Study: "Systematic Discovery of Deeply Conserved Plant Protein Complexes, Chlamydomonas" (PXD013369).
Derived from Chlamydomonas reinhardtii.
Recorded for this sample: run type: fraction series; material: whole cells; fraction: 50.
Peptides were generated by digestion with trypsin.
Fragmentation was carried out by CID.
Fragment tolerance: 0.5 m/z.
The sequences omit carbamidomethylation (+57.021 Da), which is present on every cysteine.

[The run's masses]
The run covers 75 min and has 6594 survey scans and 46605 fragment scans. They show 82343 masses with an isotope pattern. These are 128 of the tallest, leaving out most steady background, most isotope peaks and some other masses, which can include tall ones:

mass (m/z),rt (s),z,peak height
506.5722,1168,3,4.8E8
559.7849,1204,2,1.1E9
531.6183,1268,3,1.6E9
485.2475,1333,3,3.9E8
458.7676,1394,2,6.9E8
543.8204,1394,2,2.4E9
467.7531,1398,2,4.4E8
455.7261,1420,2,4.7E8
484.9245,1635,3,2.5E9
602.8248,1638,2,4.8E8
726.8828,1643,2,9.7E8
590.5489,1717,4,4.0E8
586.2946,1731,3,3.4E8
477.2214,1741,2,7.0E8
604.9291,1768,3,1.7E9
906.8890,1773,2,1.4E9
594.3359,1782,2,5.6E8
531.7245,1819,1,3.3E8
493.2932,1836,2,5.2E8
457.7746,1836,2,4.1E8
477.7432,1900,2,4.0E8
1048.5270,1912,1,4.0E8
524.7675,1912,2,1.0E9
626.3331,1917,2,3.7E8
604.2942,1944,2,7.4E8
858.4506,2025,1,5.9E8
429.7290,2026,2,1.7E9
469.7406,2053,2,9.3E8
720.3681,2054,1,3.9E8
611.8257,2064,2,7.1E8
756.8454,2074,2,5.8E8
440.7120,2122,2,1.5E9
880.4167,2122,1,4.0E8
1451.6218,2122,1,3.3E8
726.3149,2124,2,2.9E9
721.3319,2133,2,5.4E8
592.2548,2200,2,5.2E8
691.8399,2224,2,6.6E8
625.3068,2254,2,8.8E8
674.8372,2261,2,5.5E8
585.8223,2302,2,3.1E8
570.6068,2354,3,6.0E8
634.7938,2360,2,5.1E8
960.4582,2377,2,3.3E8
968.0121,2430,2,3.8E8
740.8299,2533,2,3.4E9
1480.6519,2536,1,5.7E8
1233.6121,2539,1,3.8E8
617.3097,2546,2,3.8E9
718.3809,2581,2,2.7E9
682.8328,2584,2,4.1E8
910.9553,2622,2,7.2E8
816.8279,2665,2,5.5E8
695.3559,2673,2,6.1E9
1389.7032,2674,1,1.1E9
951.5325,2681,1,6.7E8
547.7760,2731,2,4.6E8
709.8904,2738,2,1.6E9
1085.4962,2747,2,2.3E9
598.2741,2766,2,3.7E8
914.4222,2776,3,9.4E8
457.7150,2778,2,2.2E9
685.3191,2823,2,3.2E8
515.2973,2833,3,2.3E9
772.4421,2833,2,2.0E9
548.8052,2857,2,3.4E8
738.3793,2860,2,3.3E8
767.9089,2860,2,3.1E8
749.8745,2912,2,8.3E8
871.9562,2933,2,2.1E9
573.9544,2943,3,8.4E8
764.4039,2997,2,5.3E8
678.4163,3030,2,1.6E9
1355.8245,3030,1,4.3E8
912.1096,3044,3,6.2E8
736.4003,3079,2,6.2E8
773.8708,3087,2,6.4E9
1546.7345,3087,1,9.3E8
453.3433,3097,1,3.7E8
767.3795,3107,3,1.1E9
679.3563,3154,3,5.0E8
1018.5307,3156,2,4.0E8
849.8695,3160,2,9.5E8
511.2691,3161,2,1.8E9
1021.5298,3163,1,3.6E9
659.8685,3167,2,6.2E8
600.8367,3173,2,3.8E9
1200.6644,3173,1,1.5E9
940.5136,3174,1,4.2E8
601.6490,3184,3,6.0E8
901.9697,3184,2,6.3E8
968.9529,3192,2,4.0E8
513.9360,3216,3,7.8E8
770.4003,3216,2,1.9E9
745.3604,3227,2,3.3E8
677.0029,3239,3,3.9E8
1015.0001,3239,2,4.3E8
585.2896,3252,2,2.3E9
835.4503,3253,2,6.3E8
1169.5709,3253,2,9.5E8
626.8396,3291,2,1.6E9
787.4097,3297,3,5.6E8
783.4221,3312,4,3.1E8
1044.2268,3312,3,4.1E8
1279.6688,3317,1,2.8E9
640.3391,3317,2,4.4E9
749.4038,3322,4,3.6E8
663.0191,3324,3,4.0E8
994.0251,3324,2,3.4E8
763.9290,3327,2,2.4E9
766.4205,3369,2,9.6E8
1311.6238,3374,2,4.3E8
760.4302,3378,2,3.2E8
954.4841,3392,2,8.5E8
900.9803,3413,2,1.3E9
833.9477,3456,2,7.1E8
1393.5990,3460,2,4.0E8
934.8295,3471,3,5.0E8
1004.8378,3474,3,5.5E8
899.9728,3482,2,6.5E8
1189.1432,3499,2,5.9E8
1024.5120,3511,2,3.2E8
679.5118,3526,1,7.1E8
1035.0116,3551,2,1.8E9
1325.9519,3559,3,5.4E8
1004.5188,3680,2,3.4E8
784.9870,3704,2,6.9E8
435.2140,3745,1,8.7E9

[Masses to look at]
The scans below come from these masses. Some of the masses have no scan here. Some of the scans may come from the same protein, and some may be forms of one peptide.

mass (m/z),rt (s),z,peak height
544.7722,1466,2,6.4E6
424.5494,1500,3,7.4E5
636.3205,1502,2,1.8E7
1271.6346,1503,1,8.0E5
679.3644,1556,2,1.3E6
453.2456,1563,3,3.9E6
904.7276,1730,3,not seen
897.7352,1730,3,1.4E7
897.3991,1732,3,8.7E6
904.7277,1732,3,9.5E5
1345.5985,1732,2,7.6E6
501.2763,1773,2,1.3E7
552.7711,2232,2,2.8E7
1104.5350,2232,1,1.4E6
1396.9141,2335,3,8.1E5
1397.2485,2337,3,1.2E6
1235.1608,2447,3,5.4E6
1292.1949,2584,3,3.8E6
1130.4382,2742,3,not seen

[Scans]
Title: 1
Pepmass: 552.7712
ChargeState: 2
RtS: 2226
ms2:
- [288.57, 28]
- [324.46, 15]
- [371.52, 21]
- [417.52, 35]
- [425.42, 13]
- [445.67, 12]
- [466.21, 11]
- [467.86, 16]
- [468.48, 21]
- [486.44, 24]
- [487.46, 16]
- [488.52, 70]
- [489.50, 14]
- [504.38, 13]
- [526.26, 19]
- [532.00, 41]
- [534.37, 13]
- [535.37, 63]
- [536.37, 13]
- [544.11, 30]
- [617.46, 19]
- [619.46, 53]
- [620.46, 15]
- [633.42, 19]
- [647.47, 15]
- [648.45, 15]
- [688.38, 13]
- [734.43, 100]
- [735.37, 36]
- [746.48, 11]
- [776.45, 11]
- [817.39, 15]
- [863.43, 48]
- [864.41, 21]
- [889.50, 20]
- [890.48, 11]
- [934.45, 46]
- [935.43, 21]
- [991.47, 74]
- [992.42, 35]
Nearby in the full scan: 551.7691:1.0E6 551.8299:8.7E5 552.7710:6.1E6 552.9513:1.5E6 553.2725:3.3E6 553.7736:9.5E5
ID: IGAEDMAELR
P(correct): 99%
Matched peaks: 734.43 (y6), 991.47 (y9), 488.52 (y4), 619.46 (y5), 863.43 (y7), 934.45 (y8), 735.37 (y6 13C), 992.42 (y9 13C), 417.52 (y3), 544.11 (precursor-H2O++), 288.57 (y2), 486.44 (b5), 371.52 (b4), 935.43 (y8 13C), 864.41 (y7 13C), 617.46 (b6), 467.86 (y8++), 817.39 (b8), 620.46 (y5 13C), 489.50 (y4 13C), 688.38 (b7)

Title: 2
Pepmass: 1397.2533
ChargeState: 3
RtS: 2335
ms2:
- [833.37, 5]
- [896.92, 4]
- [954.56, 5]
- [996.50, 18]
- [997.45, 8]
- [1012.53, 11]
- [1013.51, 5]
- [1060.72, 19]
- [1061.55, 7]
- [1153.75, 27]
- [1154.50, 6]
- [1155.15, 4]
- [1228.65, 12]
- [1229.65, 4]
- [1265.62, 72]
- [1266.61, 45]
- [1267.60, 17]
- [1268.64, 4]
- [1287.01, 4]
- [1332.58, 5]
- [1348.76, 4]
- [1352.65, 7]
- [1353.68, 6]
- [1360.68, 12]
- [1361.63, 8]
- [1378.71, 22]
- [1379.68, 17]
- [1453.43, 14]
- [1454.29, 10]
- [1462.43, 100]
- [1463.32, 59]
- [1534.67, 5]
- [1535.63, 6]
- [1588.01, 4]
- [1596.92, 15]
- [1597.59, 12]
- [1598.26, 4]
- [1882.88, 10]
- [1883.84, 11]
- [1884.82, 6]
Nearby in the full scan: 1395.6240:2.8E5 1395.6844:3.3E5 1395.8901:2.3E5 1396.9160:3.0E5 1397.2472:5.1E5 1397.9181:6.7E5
ID: ITDREFAYPGDPGYNADGEPDDEEGGEEEEEEAGGKEGK isolated at M+2
P(correct): 55%
Other possibilities: other, probability 45%
Matched peaks: 1462.43 (y28++), 1265.62 (b11), 1266.61 (b11 13C), 1153.75 (y22++), 1060.72 (y20++), 996.50 (b8), 1596.92 (y31++), 1453.43 (y28-H2O++ or y28-NH3++), 1883.84 (b17 13C), 1882.88 (b17), 997.45 (b8 13C), 1535.63 (y15 13C), 1534.67 (y15), 833.37 (b7), 954.56 (y18++), 896.92 (y17++), 1287.01 (y36+++)

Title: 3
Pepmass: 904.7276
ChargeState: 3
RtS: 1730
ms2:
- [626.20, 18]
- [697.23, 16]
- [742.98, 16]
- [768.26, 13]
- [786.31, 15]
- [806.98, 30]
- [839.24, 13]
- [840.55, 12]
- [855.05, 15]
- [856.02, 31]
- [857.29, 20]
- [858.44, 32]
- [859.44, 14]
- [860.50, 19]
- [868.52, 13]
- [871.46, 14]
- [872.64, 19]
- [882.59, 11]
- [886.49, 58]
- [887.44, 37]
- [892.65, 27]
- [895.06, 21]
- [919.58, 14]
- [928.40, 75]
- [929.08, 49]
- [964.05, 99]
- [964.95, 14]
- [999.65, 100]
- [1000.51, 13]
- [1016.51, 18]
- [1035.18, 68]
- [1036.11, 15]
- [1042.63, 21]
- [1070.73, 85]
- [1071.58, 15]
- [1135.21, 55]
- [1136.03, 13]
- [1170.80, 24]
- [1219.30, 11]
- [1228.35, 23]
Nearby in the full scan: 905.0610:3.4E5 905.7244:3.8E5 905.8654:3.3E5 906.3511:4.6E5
ID: no confident match

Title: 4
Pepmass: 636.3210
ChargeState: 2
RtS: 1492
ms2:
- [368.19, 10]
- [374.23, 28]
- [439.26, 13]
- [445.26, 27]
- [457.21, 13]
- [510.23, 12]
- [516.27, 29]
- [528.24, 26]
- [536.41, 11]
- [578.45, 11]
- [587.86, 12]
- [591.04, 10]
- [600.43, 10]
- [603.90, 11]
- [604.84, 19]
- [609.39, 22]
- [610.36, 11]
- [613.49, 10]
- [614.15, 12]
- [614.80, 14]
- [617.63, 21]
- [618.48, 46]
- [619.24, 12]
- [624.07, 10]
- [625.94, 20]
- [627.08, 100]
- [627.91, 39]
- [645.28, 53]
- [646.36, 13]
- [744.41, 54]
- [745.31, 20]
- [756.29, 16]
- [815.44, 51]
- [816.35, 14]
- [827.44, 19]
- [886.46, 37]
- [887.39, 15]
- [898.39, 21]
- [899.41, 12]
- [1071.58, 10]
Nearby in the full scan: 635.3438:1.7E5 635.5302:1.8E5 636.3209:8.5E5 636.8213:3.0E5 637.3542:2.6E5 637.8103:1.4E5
ID: AEGGAAAVEAAAQR
P(correct): 99%
Matched peaks: 627.08 (precursor-H2O++), 744.41 (y7), 645.28 (y6), 815.44 (y8), 886.46 (y9), 516.27 (y5), 374.23 (y3), 445.26 (y4), 528.24 (b7), 609.39 (b8-H2O), 898.39 (b11), 745.31 (y7 13C), 827.44 (b10), 756.29 (b9), 887.39 (y9 13C), 816.35 (y8 13C), 646.36 (y6 13C), 439.26 (b6-H2O), 457.21 (b6), 899.41 (b11 13C), 510.23 (b7-H2O), 536.41 (y12++), 610.36 (b8-H2O 13C), 368.19 (b5-H2O), 1071.58 (y12)

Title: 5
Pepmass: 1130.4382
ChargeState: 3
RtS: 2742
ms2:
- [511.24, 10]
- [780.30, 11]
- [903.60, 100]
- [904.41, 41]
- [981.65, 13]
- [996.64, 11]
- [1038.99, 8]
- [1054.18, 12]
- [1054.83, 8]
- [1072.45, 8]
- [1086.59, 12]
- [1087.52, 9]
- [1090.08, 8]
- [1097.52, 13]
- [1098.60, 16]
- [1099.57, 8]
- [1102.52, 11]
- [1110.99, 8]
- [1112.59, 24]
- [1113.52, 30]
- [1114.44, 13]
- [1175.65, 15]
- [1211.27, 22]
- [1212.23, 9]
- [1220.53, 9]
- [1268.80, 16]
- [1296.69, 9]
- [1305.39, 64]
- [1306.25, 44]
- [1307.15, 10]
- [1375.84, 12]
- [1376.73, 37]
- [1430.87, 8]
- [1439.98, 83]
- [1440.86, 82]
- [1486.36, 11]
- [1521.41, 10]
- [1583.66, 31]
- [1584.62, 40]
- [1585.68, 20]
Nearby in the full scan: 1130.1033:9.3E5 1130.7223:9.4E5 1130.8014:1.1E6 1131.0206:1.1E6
ID: EFAYPGDPGYNADGEPDDEEGGEEEEEEAGGK isolated at M+1
P(correct): 55%
Other possibilities: EFAYPGDPGYN(deam)ADGEPDDEEGGEEEEEEAGGK, probability 15%; other, probability 30%
The extra dalton could be deamidation or an isotope peak.
Matched peaks (first sequence): 903.60 (y17++), 1439.98 (y28++), 1305.39 (y25++), 1583.66 (b15), 1113.52 (b21++), 1211.27 (b11), 1097.52 (b10), 1054.18 (y20++), 996.64 (y19++), 780.30 (b7), 511.24 (b4), 1521.41 (y29++), 1220.53 (y12), 1212.23 (b11 13C)

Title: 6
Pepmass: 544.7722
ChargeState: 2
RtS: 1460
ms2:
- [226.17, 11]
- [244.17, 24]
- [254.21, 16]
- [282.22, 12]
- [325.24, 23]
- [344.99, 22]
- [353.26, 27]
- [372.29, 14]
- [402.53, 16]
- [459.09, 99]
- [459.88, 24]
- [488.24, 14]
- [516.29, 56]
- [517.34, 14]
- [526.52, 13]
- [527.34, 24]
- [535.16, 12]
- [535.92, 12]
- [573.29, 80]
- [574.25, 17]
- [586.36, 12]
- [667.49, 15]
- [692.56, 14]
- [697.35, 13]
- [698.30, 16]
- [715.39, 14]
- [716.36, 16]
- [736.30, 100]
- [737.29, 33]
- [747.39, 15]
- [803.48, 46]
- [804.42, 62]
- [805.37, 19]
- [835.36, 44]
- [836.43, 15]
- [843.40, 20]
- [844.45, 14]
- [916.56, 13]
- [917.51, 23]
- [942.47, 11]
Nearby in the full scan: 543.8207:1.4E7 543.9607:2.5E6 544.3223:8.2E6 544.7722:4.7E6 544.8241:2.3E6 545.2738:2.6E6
ID: GPVVYPDDAR
P(correct): 90%
Matched peaks: 736.30 (y6), 573.29 (y5), 516.29 (b5), 835.36 (y7), 737.29 (y6 13C), 353.26 (b4), 325.24 (a4), 843.40 (b8), 574.25 (y5 13C), 254.21 (b3), 836.43 (y7 13C), 517.34 (b5 13C), 226.17 (a3)

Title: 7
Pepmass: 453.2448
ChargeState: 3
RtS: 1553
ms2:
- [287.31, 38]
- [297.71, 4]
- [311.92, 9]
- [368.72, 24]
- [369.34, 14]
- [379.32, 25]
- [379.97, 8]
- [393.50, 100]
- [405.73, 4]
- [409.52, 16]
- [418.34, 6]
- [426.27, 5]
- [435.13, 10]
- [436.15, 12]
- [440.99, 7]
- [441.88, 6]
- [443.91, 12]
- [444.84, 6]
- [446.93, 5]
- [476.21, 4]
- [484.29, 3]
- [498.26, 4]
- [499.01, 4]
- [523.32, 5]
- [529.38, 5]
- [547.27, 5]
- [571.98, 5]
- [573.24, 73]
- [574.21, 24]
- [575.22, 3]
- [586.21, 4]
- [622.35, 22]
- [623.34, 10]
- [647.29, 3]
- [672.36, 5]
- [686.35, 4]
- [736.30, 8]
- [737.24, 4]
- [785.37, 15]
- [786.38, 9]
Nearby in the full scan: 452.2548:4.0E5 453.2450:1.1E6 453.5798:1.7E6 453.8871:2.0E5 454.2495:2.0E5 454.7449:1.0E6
Against scan 6, the neutral mass is about 269.18 Da heavier. Recurring here: scan 6's y5 and y6. Moved by the same mass: that scan's b3 to 523.32 (b5 here), b4 to 622.35 (b6 here), b5 to 785.37 (b7 here).
ID: LRGPVVYPDDAR
P(correct): 90%
Matched peaks: 393.50 (b7++), 573.24 (y5), 287.31 (y5++), 368.72 (y6++), 574.21 (y5 13C), 622.35 (b6), 785.37 (b7), 623.34 (b6 13C), 311.92 (b6++), 786.38 (b7 13C), 736.30 (y6), 418.34 (y7++), 523.32 (b5), 476.21 (y4), 737.24 (y6 13C)

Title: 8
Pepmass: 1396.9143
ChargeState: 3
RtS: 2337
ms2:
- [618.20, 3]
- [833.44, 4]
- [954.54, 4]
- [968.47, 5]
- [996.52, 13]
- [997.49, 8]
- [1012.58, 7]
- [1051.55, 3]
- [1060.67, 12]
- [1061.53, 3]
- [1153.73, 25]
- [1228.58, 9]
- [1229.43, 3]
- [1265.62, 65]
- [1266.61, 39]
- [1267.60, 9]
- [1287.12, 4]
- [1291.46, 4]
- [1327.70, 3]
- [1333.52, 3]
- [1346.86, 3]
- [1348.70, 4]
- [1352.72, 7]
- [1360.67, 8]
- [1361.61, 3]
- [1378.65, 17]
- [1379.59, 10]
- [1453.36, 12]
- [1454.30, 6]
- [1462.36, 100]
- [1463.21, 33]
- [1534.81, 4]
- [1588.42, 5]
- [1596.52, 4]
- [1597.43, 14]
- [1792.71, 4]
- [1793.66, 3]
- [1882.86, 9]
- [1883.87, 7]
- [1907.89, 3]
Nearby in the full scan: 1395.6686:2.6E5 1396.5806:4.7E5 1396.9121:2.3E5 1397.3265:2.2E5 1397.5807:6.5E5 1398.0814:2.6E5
ID: ITDREFAYPGDPGYNADGEPDDEEGGEEEEEEAGGKEGK isolated at M+1
P(correct): 60%
Other possibilities: other, probability 40%
Matched peaks: 1462.36 (y28++), 1265.62 (b11), 1266.61 (b11 13C), 1153.73 (y22++), 996.52 (b8), 1453.36 (y28-H2O++), 1060.67 (y20++), 1882.86 (b17), 997.49 (b8 13C), 1883.87 (b17 13C), 968.47 (a8), 1287.12 (y36+++), 954.54 (y18++), 1596.52 (y31++), 1792.71 (y17), 1291.46 (y12), 833.44 (b7), 1534.81 (y15), 1051.55 (y20-H2O++), 1327.70 (b24++), 1907.89 (y18), 1793.66 (y17 13C)

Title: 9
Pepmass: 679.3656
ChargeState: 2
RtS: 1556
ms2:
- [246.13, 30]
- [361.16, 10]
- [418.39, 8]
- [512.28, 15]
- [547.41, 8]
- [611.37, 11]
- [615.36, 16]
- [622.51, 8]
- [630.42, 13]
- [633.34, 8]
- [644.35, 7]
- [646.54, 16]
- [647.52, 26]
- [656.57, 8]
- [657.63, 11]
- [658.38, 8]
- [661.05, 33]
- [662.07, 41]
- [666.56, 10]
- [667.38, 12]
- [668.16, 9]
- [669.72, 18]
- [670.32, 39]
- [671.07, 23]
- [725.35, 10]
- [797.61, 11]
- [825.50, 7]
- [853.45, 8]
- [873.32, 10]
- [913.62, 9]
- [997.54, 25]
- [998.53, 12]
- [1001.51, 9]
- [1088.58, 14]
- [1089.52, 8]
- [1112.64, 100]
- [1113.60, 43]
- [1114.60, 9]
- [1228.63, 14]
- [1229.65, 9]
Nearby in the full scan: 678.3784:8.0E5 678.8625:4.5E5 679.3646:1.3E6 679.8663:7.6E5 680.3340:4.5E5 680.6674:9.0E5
ID: LRGPVVYPDDAR
P(correct): 90%
Matched peaks: 1112.64 (b10), 1113.60 (b10 13C), 670.32 (precursor-H2O++), 246.13 (y2), 997.54 (b9), 1088.58 (y10), 998.53 (b9 13C), 361.16 (y3), 1089.52 (y10 13C), 622.51 (b6), 418.39 (y7++)

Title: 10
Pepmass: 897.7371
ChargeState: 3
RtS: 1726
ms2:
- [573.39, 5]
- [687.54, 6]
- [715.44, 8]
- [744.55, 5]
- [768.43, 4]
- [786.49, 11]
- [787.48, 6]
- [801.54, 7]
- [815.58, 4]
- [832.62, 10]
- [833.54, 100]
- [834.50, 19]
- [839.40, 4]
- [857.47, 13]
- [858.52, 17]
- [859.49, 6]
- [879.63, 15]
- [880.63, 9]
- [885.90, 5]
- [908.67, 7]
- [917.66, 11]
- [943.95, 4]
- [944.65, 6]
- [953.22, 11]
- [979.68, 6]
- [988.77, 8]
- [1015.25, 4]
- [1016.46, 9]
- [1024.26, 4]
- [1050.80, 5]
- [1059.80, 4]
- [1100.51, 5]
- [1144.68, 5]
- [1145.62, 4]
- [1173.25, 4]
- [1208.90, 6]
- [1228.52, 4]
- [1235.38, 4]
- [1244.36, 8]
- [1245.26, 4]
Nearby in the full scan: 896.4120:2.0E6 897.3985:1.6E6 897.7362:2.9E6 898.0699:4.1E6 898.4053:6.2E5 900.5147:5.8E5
ID: EGADAEAAAAGGEGAGSSSGAGTGGGGGGLGAAGK isolated at M+1
P(correct): 90%
Matched peaks: 858.52 (y12), 857.47 (b10), 917.66 (y25++), 786.49 (b9), 953.22 (y26++), 1016.46 (y14), 988.77 (y27++), 715.44 (b8), 801.54 (y11), 687.54 (y9), 787.48 (b9 13C), 859.49 (y12 13C), 1100.51 (b13), 744.55 (y10), 1144.68 (y16), 1228.52 (b15), 839.40 (b10-H2O), 1024.26 (y28++), 1173.25 (b31++), 768.43 (b9-H2O), 1145.62 (y16 13C)

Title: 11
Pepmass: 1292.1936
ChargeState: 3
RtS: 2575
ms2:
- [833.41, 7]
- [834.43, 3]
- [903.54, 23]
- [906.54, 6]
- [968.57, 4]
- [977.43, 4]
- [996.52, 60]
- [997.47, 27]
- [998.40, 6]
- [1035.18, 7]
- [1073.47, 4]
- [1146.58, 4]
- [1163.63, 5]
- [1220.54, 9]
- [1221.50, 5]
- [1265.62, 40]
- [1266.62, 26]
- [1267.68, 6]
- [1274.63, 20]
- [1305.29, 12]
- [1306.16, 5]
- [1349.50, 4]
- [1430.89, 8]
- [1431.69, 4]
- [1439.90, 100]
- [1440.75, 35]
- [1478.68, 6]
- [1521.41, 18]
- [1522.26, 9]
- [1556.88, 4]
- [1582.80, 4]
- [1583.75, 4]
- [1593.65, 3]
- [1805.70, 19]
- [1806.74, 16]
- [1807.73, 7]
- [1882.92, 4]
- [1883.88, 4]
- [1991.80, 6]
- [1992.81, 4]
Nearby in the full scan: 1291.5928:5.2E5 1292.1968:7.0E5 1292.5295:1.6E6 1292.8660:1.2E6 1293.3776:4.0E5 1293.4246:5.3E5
ID: ITDREFAYPGDPGYNADGEPDDEEGGEEEEEEAGGK isolated at M+1
P(correct): 80%
Other possibilities: ITDREFAYPGDPGYN(deam)ADGEPDDEEGGEEEEEEAGGK, probability 10%
The extra dalton could be deamidation or an isotope peak.
Matched peaks (first sequence): 1439.90 (y28++), 996.52 (b8 or y19++), 1265.62 (b11), 1266.62 (b11 13C), 903.54 (y17++), 1805.70 (y17), 1521.41 (y29++), 1806.74 (y17 13C), 1305.29 (y25++), 1220.54 (y12), 833.41 (b7), 1035.18 (b19++), 1478.68 (y14), 1991.80 (y19), 1221.50 (y12 13C), 1163.63 (y11), 1349.50 (y13), 1992.81 (y19 13C), 1883.88 (b17 13C), 1882.92 (b17), 1583.75 (b14 13C), 1556.88 (y30++), 977.43 (y9), 1582.80 (b14), 834.43 (b7 13C), 1593.65 (y15)

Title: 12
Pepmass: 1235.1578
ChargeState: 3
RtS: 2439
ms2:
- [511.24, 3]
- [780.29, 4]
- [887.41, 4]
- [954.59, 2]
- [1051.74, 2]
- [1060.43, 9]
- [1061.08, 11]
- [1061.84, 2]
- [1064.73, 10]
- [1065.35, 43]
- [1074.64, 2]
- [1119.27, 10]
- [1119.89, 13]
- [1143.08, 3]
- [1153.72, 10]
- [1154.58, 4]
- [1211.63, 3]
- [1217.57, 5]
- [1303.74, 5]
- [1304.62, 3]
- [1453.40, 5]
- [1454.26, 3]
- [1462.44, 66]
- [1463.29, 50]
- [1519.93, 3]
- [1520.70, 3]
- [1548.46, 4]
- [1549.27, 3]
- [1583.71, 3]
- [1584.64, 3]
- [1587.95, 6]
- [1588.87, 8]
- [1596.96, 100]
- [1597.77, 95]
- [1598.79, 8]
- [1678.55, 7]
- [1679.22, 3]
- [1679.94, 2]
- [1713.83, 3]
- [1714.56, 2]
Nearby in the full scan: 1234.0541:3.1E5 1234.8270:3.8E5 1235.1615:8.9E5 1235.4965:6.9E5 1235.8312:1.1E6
ID: EFAYPGDPGYN(deam)ADGEPDDEEGGEEEEEEAGGKEGK
P(correct): 45%
Other possibilities: EFAYPGDPGYNADGEPDDEEGGEEEEEEAGGKEGK isolated at M+1, probability 40%
The extra dalton could be deamidation or an isotope peak.
Matched peaks (first sequence): 1596.96 (y31++), 1462.44 (y28++), 1065.35 (y31+++), 1119.89 (y32+++), 1153.72 (y22++), 1060.43 (y20++), 1678.55 (y32++), 1548.46 (y30++), 887.41 (y9-NH3), 780.29 (b7), 1584.64 (b15), 511.24 (b4), 1714.56 (y33++), 954.59 (y18++)

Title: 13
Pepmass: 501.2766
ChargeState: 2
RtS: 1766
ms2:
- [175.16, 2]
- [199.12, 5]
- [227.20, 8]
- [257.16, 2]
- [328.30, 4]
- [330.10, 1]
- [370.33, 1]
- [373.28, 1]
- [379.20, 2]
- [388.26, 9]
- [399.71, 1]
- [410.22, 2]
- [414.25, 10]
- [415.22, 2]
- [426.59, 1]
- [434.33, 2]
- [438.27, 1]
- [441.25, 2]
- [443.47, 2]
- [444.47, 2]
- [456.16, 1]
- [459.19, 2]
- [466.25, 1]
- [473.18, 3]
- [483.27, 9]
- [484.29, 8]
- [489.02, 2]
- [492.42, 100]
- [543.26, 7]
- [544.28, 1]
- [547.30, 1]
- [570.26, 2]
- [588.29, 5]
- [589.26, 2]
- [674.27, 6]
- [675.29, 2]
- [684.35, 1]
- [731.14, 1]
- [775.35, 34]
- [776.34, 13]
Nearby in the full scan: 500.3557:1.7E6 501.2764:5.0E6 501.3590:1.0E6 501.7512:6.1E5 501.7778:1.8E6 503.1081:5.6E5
ID: LLTMEPAAR
P(correct): 99%
Matched peaks: 492.42 (precursor-H2O++), 775.35 (y7), 776.34 (y7 13C), 414.25 (y4), 388.26 (y7++), 227.20 (b2), 543.26 (y5), 674.27 (y6), 588.29 (b5), 199.12 (a2), 328.30 (b3), 675.29 (y6 13C), 379.20 (y7-H2O++), 415.22 (y4 13C), 589.26 (b5 13C), 544.28 (y5 13C)

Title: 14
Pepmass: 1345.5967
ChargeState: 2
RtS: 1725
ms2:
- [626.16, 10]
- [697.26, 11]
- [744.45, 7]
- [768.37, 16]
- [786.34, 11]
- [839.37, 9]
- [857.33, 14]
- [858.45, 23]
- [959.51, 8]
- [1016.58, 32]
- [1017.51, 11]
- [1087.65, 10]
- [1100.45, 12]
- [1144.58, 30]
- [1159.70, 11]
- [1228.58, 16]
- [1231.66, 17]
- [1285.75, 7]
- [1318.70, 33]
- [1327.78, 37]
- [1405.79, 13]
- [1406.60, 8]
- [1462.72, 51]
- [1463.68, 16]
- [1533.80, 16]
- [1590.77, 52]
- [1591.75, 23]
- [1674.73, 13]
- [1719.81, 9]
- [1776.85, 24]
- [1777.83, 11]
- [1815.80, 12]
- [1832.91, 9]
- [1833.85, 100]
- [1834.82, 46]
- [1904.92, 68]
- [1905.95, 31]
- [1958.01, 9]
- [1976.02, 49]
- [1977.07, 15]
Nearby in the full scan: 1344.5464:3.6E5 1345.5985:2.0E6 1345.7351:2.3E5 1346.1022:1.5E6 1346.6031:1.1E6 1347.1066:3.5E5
ID: EGADAEAAAAGGEGAGSSSGAGTGGGGGGLGAAGK
P(correct): 99%
Matched peaks: 1833.85 (y25), 1904.92 (y26), 1590.77 (y22), 1462.72 (y20), 1976.02 (y27), 1834.82 (y25 13C), 1318.70 (y18), 1016.58 (y14), 1905.95 (y26 13C), 1144.58 (y16), 1776.85 (y24), 1591.75 (y22 13C), 858.45 (y12), 1231.66 (y17), 1463.68 (y20 13C), 768.37 (b9-H2O), 1533.80 (y21), 1228.58 (b15), 1977.07 (y27 13C), 857.33 (b10), 1674.73 (b21), 1405.79 (y19), 1100.45 (b13), 1815.80 (y25-H2O or b23-NH3), 697.26 (b8-H2O), 1159.70 (y31++), 1777.83 (y24 13C), 786.34 (b9), 1017.51 (y14 13C), 626.16 (b7-H2O), 1087.65 (y15), 1832.91 (b23), 1719.81 (y23), 839.37 (b10-H2O), 1958.01 (y27-H2O), 1406.60 (y19 13C), 959.51 (y13), 744.45 (y10), 1285.75 (b16)

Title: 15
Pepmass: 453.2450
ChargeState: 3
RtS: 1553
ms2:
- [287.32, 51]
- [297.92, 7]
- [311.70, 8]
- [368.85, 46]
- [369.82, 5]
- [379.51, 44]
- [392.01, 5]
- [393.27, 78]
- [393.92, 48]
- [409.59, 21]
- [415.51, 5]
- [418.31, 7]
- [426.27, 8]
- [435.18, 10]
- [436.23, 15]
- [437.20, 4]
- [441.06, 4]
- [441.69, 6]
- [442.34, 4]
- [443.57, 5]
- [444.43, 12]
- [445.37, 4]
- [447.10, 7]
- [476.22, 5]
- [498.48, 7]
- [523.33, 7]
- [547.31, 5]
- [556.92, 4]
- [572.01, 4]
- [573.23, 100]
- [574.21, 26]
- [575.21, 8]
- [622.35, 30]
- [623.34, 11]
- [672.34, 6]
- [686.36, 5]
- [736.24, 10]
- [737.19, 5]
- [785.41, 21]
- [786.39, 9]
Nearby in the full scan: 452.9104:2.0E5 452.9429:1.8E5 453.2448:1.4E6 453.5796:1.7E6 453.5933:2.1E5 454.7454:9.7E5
The same precursor as scan 7 and at about the same time. Shared peaks include scan 7's b7, b7++, y4, y5, y5++, y6, y6++ and y7++.
ID: LRGPVVYPDDAR
P(correct): 90%
Matched peaks: 573.23 (y5), 393.27 (b7++), 287.32 (y5++), 368.85 (y6++), 622.35 (b6), 574.21 (y5 13C), 785.41 (b7), 623.34 (b6 13C), 736.24 (y6), 786.39 (b7 13C), 311.70 (b6++), 523.33 (b5), 418.31 (y7++), 441.69 (b8++), 737.19 (y6 13C), 476.22 (y4), 556.92 (b10++)

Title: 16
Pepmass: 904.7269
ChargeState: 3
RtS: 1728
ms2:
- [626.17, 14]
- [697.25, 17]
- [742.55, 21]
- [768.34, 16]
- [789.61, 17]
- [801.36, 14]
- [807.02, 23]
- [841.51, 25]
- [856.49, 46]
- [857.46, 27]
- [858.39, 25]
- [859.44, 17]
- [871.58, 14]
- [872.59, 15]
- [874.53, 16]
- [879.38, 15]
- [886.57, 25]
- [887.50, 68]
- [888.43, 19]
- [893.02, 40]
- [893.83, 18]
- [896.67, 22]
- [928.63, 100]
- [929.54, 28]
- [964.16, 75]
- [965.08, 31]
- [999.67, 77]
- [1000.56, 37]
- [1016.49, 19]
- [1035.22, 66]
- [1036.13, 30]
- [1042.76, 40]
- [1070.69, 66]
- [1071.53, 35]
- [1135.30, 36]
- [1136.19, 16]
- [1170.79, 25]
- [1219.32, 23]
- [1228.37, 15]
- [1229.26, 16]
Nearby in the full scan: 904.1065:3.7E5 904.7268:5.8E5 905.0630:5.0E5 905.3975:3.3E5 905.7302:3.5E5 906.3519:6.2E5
ID: not identified

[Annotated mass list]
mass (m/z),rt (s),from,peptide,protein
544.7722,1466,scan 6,GPVVYPDDAR,non-specific serine/threonine protein kinase (A0A2K3D7A2)
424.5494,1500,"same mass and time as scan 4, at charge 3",AEGGAAAVEAAAQR,non-specific serine/threonine protein kinase (A0A2K3D7A2)
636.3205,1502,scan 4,AEGGAAAVEAAAQR,non-specific serine/threonine protein kinase (A0A2K3D7A2)
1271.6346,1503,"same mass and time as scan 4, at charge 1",AEGGAAAVEAAAQR,non-specific serine/threonine protein kinase (A0A2K3D7A2)
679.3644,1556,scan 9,LRGPVVYPDDAR,non-specific serine/threonine protein kinase (A0A2K3D7A2)
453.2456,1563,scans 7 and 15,LRGPVVYPDDAR,non-specific serine/threonine protein kinase (A0A2K3D7A2)
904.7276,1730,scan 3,unknown,-
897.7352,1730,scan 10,EGADAEAAAAGGEGAGSSSGAGTGGGGGGLGAAGK isolated at M+1,non-specific serine/threonine protein kinase (A0A2K3D7A2)
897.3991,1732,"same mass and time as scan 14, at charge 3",EGADAEAAAAGGEGAGSSSGAGTGGGGGGLGAAGK,non-specific serine/threonine protein kinase (A0A2K3D7A2)
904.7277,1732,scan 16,unknown,-
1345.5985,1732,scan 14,EGADAEAAAAGGEGAGSSSGAGTGGGGGGLGAAGK,non-specific serine/threonine protein kinase (A0A2K3D7A2)
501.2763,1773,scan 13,LLTMEPAAR,non-specific serine/threonine protein kinase (A0A2K3D7A2)
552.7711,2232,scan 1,IGAEDMAELR,non-specific serine/threonine protein kinase (A0A2K3D7A2)
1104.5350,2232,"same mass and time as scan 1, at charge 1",IGAEDMAELR,non-specific serine/threonine protein kinase (A0A2K3D7A2)
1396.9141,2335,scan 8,ITDREFAYPGDPGYNADGEPDDEEGGEEEEEEAGGKEGK isolated at M+1 (uncertain),"non-specific serine/threonine protein kinase (A0A2K3D7A2), if the peptide is right"
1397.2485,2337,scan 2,ITDREFAYPGDPGYNADGEPDDEEGGEEEEEEAGGKEGK isolated at M+2 (uncertain),"non-specific serine/threonine protein kinase (A0A2K3D7A2), if the peptide is right"
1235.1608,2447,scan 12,EFAYPGDPGYN(deam)ADGEPDDEEGGEEEEEEAGGKEGK (uncertain),non-specific serine/threonine protein kinase (A0A2K3D7A2)
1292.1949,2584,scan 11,ITDREFAYPGDPGYNADGEPDDEEGGEEEEEEAGGK isolated at M+1 (uncertain),non-specific serine/threonine protein kinase (A0A2K3D7A2)
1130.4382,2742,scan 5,EFAYPGDPGYNADGEPDDEEGGEEEEEEAGGK isolated at M+1 (uncertain),"non-specific serine/threonine protein kinase (A0A2K3D7A2), if the peptide is right"

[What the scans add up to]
- Scans 1, 4, 6, 7, 9, 10, 11, 12, 13, 14 and 15: 8 peptides of non-specific serine/threonine protein kinase (CHLRE_11g467568v5, A0A2K3D7A2). These scans cover residues 245-332, 336-347 and 353-371 of its 425 residues. Scans 2, 5 and 8 may belong here too.